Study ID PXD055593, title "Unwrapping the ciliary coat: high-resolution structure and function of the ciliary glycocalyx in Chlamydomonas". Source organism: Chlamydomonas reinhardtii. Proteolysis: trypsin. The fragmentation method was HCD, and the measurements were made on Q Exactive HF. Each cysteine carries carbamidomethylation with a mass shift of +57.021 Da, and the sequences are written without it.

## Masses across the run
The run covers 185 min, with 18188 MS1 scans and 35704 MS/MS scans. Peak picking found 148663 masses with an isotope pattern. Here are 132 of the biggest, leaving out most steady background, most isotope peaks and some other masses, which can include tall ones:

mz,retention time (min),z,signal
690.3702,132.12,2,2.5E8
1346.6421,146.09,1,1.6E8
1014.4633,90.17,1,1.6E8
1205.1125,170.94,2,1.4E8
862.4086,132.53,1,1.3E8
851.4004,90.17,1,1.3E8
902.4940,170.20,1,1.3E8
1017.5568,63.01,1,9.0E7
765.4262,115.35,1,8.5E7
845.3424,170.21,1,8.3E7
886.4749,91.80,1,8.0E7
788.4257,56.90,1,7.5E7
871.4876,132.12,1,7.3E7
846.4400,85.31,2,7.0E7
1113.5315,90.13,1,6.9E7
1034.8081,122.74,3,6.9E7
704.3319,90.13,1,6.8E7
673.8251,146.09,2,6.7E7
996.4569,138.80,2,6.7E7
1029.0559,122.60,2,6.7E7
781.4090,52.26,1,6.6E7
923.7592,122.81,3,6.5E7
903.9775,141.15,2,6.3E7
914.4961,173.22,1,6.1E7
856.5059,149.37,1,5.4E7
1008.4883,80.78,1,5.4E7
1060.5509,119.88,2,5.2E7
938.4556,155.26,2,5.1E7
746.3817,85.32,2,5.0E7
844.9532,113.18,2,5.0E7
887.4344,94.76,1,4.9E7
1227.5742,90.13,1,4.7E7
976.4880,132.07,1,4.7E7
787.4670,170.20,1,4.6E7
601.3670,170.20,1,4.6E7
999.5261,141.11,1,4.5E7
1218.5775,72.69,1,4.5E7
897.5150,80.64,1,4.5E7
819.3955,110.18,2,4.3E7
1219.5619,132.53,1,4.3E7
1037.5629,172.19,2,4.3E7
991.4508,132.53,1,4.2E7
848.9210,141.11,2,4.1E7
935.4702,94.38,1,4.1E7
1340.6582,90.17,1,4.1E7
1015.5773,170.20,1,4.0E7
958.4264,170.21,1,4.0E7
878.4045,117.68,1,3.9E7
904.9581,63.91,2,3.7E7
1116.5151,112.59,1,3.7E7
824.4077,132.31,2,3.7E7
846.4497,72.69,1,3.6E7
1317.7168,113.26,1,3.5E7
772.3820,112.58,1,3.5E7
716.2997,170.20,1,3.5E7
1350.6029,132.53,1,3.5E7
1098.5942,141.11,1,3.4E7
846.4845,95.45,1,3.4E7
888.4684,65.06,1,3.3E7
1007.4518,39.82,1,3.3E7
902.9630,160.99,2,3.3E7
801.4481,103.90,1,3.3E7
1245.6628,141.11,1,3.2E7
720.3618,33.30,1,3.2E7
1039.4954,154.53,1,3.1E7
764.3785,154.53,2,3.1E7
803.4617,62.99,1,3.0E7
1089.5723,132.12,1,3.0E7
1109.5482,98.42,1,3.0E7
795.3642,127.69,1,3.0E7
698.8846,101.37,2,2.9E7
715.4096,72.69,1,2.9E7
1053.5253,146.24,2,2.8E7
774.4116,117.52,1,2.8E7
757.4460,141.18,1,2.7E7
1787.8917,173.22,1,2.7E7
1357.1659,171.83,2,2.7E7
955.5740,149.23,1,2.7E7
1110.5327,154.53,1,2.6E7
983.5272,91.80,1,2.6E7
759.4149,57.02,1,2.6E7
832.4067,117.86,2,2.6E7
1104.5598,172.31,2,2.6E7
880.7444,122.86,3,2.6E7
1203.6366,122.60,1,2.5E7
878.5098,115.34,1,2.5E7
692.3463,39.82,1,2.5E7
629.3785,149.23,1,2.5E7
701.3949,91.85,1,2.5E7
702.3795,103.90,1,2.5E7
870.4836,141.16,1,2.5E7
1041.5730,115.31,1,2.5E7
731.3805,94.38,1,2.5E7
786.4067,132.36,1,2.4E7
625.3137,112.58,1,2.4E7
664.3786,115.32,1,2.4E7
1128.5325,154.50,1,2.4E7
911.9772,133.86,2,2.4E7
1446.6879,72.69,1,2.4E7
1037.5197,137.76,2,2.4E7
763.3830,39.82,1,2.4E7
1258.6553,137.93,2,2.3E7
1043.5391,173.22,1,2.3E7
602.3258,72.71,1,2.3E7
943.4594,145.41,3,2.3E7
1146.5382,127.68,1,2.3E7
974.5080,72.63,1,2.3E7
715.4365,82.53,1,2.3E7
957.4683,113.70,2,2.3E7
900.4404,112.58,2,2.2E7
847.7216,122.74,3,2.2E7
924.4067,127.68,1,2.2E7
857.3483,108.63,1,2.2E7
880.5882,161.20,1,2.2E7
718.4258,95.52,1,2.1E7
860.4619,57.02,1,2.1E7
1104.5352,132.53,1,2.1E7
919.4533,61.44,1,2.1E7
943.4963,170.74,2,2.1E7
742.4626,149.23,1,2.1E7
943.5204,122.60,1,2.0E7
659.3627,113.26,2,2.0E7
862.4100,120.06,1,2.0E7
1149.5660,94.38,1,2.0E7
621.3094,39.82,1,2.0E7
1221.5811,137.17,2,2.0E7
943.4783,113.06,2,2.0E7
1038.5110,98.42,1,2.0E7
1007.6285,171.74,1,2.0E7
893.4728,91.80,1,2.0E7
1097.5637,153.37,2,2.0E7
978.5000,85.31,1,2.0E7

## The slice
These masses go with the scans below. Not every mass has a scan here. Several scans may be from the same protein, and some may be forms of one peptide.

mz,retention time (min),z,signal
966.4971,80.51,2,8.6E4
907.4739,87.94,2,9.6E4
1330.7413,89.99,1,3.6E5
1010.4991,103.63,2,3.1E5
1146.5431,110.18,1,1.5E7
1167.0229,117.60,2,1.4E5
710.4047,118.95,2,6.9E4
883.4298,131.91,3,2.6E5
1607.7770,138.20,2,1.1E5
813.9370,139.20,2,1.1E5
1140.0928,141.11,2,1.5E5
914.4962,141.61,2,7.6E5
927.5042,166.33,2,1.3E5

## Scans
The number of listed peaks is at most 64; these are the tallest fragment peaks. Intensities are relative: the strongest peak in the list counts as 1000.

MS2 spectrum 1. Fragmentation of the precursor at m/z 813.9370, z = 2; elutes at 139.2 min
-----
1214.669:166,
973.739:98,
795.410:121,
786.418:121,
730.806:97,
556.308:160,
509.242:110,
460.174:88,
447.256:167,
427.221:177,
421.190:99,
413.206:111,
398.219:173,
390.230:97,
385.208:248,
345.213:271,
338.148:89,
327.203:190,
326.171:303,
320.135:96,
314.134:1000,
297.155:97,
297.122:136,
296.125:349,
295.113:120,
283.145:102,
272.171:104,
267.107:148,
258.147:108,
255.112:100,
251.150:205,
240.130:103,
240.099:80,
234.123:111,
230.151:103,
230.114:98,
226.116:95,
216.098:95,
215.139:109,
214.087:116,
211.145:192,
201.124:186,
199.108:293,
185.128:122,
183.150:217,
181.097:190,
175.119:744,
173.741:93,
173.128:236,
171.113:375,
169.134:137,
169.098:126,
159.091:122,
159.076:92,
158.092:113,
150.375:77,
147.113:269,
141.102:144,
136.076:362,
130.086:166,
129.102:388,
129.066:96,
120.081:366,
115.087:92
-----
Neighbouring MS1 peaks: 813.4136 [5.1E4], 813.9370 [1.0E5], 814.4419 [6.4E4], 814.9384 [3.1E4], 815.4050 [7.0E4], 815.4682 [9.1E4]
Likeliest peptide: PTDVPLDTILDGSGVK, probability 0.90
Ions assigned: 129.102 = y(1)-H2O+; 130.086 = y(1)-NH3+; 147.113 = y(1)+; 171.113 = a(2)+; 181.097 = b(2)-H2O+; 199.108 = b(2)+; 296.125 = b(3)-H2O+; 314.134 = b(3)+; 326.171 = internal-PLD; 385.208 = a(4)+; 390.230 = y(4)+; 413.206 = b(4)+; 427.221 = internal-PLDT; 447.256 = y(5)+; 1214.669 = y(12)+

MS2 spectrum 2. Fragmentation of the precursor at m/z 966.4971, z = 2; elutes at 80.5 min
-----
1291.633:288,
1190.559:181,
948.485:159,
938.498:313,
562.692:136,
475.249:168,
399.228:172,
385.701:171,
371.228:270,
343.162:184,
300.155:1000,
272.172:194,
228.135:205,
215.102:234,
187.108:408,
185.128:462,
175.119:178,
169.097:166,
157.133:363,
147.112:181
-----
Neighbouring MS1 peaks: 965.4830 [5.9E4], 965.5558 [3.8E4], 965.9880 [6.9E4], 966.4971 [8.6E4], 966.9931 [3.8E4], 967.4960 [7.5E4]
Likeliest peptide: ALDVQITDAANESKDNVK at M+1, probability 0.90
Ions assigned: 147.112 = y(1)+; 157.133 = a(2)+; 185.128 = b(2)+; 187.108 = internal-DV-CO; 215.102 = internal-DV; 228.135 = internal-VQ; 300.155 = b(3)+; 343.162 = internal-DVQ; 371.228 = a(4)+; 399.228 = b(4)+; 475.249 = y(4)+; 1190.559 = y(11)+; 1291.633 = y(12)+

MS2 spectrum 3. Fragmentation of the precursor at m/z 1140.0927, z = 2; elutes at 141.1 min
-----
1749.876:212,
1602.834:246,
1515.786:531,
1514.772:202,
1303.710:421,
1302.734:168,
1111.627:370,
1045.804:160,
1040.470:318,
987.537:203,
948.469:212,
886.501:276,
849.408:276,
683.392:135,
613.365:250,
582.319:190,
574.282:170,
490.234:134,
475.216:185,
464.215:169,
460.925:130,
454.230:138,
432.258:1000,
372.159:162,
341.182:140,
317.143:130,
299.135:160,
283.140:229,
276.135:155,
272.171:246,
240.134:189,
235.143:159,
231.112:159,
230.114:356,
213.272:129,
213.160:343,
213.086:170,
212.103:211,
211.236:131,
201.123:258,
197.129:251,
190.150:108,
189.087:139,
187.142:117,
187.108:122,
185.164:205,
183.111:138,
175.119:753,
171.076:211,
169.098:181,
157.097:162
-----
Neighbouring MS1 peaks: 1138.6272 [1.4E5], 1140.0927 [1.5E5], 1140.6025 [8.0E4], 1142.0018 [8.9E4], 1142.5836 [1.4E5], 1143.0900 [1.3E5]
Likeliest peptide: VLSTQFSPDGALLVSASGDGSLR at M+2, probability 0.70; VLSTQ[Deamidated]FSPDGALLVSASGDGSLR at M+1, probability 0.05
Ions assigned, assuming the first: 175.119 = y(1)+; 185.164 = a(2)+; 213.160 = b(2)+; 299.135 = internal-STQ-H2O; 317.143 = internal-STQ; 432.258 = y(4)+; 454.230 = internal-PDGAL; 464.215 = internal-STQF; 849.408 = y(9)+; 948.469 = y(10)+; 1514.772 = y(16)+; 1515.786 = b(15)+

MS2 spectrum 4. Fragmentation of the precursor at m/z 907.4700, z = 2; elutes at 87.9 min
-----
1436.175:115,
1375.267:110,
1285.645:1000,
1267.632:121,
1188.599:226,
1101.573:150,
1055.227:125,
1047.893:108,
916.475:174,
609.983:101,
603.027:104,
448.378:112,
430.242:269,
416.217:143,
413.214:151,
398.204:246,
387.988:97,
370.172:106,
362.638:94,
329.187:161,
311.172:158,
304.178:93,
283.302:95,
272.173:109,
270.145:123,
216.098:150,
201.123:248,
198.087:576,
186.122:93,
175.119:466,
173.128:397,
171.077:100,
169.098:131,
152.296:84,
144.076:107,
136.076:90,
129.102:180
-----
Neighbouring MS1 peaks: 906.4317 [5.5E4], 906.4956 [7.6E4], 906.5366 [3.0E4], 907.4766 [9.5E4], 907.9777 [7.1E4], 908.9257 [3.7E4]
Likeliest peptide: SLQSLPSGGAAGSSALPSAR, probability 0.90
Ions assigned: 173.128 = a(2)+; 175.119 = y(1)+; 198.087 = internal-QS-H2O; 201.123 = b(2)+; 216.098 = internal-QS; 311.172 = b(3)-H2O+; 329.187 = b(3)+; 370.172 = internal-PSGGA; 398.204 = b(4)-H2O+; 413.214 = y(4)-NH3+; 416.217 = b(4)+; 430.242 = y(4)+; 916.475 = y(10)+; 1101.573 = y(13)+; 1188.599 = y(14)+; 1267.632 = y(15)-H2O+; 1285.645 = y(15)+

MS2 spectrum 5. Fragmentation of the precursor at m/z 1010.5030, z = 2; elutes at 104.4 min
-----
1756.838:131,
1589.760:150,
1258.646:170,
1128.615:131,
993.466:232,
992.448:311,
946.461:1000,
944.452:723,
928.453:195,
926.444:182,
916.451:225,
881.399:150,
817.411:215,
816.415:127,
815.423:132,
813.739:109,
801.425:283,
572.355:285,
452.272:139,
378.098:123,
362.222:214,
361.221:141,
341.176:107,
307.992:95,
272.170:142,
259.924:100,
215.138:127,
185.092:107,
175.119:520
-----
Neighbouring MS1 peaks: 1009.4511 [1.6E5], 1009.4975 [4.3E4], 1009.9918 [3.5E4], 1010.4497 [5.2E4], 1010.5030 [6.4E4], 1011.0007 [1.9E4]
Likeliest peptide: VFTRGGAADAAGMDQVGLQR, probability 0.55; AAANVGVM[Oxidation]VRELRSEMDR, probability 0.15
Ions assigned, assuming the first: 175.119 = y(1)+; 572.355 = y(5)+; 815.423 = y(7)+; 928.453 = b(10)-H2O+; 946.461 = b(10)+; 1756.838 = y(18)-NH3+

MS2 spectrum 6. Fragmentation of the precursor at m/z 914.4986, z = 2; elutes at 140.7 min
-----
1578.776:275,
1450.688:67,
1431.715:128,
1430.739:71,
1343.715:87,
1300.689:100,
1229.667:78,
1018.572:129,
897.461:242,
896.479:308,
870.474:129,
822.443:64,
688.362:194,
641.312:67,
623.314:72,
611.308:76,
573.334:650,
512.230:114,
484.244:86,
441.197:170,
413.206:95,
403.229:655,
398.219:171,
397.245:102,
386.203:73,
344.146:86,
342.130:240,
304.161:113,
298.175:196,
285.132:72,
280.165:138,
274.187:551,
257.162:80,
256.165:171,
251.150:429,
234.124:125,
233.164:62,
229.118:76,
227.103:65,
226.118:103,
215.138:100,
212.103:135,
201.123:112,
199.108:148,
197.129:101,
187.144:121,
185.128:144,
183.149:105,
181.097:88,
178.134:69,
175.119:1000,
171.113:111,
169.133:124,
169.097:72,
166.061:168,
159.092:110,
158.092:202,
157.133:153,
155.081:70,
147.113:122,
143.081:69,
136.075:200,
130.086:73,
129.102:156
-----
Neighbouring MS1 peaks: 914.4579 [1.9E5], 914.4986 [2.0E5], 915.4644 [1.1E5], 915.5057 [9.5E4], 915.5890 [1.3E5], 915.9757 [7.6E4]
Likeliest peptide: ALAAASGGPNPVLSAFASAR, probability 0.90
Ions assigned: 157.133 = a(2)+; 158.092 = y(1)-NH3+; 175.119 = y(1)+; 185.128 = b(2)+; 212.103 = internal-GGP; 256.165 = b(3)+; 397.245 = internal-PVLS; 822.443 = y(8)+; 1018.572 = y(10)+; 1229.667 = y(12)+; 1343.715 = y(14)+; 1430.739 = y(15)+

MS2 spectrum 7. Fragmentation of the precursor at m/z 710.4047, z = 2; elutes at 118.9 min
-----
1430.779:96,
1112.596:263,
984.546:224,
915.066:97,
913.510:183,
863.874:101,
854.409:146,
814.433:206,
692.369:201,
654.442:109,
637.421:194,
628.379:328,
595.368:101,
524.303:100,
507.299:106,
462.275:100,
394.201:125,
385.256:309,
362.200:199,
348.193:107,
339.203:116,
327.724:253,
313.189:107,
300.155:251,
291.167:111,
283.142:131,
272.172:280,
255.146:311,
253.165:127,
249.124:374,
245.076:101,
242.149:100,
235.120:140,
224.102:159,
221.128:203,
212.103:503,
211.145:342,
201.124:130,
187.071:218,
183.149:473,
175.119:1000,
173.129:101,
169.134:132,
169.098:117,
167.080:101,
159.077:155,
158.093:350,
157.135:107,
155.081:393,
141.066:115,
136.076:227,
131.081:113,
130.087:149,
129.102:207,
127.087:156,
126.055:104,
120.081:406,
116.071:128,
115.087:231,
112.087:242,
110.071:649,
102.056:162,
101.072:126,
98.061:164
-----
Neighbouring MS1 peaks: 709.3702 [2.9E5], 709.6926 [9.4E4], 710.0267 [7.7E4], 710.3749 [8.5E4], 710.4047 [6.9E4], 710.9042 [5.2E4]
Likeliest peptide: PPIQAVADSGVLPR, probability 0.98
Ions assigned: 101.072 = Imm-Q; 112.087 = Imm-R-NH3; 158.093 = y(1)-NH3+; 175.119 = y(1)+; 242.149 = internal-AVA; 255.146 = y(2)-NH3+; 272.172 = y(2)+; 313.189 = internal-IQA; 339.203 = internal-PIQ; 385.256 = y(3)+; 628.379 = y(6)+; 913.510 = y(9)+; 984.546 = y(10)+; 1112.596 = y(11)+

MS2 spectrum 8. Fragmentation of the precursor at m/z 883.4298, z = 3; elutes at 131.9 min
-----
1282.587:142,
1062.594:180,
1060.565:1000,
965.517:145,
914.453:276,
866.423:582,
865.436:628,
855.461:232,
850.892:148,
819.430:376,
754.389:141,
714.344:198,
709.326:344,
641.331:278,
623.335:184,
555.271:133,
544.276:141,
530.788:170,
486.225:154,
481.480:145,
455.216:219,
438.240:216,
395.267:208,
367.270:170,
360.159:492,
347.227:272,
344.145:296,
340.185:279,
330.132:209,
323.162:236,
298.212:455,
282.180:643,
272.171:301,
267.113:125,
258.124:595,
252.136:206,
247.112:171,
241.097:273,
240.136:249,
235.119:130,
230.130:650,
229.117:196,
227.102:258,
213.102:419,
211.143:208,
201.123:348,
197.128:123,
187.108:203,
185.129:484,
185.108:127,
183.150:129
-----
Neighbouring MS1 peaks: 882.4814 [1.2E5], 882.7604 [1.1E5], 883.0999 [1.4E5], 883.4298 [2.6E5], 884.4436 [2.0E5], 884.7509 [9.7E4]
Likeliest peptide: WALDDVVM[Oxidation]SSEVTHPPKDFESLK at M+2, probability 0.60
Ions assigned: 230.130 = a(2)+; 258.124 = b(2)+; 344.145 = internal-LDD; 347.227 = y(3)+; 486.225 = b(4)+; 530.788 = y(9)++; 623.335 = y(5)+; 641.331 = y(11)-NH3++; 714.344 = internal-PPKDFE; 1060.565 = y(9)+

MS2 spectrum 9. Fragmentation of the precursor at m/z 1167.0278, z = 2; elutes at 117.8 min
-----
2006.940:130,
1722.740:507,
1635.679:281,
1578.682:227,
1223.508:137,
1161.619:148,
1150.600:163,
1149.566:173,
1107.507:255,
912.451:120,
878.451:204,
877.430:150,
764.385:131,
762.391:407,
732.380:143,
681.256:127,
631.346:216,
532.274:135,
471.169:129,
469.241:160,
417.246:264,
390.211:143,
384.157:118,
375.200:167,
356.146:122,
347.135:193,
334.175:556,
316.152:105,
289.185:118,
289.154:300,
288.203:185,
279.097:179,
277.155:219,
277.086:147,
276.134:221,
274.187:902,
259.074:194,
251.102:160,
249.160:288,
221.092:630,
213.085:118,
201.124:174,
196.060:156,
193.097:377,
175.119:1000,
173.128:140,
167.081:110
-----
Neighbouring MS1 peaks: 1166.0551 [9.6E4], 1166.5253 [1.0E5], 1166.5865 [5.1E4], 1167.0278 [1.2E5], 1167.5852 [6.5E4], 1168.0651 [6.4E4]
Likeliest peptide: GYIYLSGPEEDTEDMQLSQR at M+2, probability 0.90
Ions assigned: 175.119 = y(1)+; 193.097 = a(2)+; 221.092 = b(2)+; 334.175 = b(3)+; 356.146 = internal-PEE; 390.211 = y(3)+; 471.169 = internal-PEED; 631.346 = y(5)+; 762.391 = y(6)+; 1107.507 = y(9)+

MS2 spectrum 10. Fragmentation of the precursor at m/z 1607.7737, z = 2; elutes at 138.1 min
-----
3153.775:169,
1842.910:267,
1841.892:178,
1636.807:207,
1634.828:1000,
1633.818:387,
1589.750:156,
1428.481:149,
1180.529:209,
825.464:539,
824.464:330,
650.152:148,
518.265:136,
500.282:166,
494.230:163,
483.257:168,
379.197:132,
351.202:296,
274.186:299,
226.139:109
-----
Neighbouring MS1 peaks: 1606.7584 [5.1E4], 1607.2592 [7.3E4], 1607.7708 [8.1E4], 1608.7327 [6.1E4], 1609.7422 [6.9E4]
Likeliest peptide: EPAVDDETGEIVDAHPSFYESVPGGLPEVR at M+3, probability 0.60
Ions assigned: 274.186 = y(2)+; 379.197 = b(4)-H2O+; 483.257 = y(4)-NH3+; 500.282 = y(4)+; 824.464 = y(8)+; 825.464 = y(8)+ isotope; 1633.818 = y(15)+; 1634.828 = y(15)+ isotope

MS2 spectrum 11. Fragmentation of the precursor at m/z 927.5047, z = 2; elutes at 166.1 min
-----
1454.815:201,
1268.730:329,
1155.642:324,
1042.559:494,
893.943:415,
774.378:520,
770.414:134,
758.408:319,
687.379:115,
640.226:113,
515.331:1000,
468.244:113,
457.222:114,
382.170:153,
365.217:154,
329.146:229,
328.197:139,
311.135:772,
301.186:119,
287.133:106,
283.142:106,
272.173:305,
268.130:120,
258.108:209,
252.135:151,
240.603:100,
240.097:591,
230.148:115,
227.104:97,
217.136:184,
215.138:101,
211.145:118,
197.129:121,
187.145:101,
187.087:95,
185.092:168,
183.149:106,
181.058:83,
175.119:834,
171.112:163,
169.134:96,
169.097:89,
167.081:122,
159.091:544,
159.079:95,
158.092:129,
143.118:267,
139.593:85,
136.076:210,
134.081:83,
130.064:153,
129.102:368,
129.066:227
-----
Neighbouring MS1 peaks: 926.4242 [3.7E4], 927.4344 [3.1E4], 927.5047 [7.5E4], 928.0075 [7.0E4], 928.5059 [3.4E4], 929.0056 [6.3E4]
Likeliest peptide: EQAAWLLGNIAGDGIGLR, probability 0.99
Ions assigned: 129.066 = internal-AG; 143.118 = internal-LG-CO; 158.092 = y(1)-NH3+; 159.091 = Imm-W; 171.112 = internal-LG; 175.119 = y(1)+; 240.097 = b(2)-H2O+; 258.108 = b(2)+; 311.135 = b(3)-H2O+; 328.197 = y(3)-NH3+; 329.146 = b(3)+; 382.170 = b(4)-H2O+; 457.222 = internal-QAAW; 515.331 = y(5)+; 687.379 = y(7)+; 758.408 = y(8)+; 1042.559 = y(11)+; 1155.642 = y(12)+; 1268.730 = y(13)+; 1454.815 = y(14)+

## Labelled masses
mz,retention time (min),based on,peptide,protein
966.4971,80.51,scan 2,ALDVQITDAANESKDNVK at M+1,a variant or close relative of ODA2
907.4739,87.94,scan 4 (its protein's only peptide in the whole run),SLQSLPSGGAAGSSALPSAR,Uncharacterized protein (A0A2K3DVV8) (rests on one peptide)
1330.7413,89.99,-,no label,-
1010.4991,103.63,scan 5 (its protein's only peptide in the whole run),VFTRGGAADAAGMDQVGLQR (uncertain),"Plastid lipid-associated protein/fibrillin conserved domain-containing protein (A0A2K3D377), if the peptide is right (rests on one peptide)"
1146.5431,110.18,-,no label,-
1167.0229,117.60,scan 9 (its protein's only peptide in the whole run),GYIYLSGPEEDTEDMQLSQR at M+2,Uncharacterized protein (A0A2K3DVV8) (rests on one peptide)
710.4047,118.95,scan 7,PPIQAVADSGVLPR,Importin subunit alpha (A0A2K3DUH7)
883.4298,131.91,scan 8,WALDDVVM[Oxidation]SSEVTHPPKDFESLK at M+2 (uncertain),"a variant or close relative of ODA2, if the peptide is right"
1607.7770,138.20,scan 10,EPAVDDETGEIVDAHPSFYESVPGGLPEVR at M+3 (uncertain),"a variant or close relative of ODA2, if the peptide is right"
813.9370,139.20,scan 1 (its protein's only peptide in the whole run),PTDVPLDTILDGSGVK,Uncharacterized protein (A0A2K3DQB5) (rests on one peptide)
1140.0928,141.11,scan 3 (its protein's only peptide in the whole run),VLSTQFSPDGALLVSASGDGSLR at M+2 (uncertain),"Nephrocystin 3-like N-terminal domain-containing protein (A0A2K3D2H6), if the peptide is right (rests on one peptide)"
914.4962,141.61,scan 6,ALAAASGGPNPVLSAFASAR,Importin subunit alpha (A0A2K3DUH7)
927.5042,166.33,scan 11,EQAAWLLGNIAGDGIGLR,Importin subunit alpha (A0A2K3DUH7)

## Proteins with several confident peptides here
- Scans 4 and 9: 2 peptides of Uncharacterized protein (CHLRE_03g153700v5, A0A2K3DVV8). These scans cover residues 326-345 and 532-551 of its 556 residues.
- Scans 6, 7 and 11: 3 peptides of Importin subunit alpha (CHLRE_04g224650v5, A0A2K3DUH7). These scans cover residues 81-94, 157-174 and 445-464 of its 500 residues.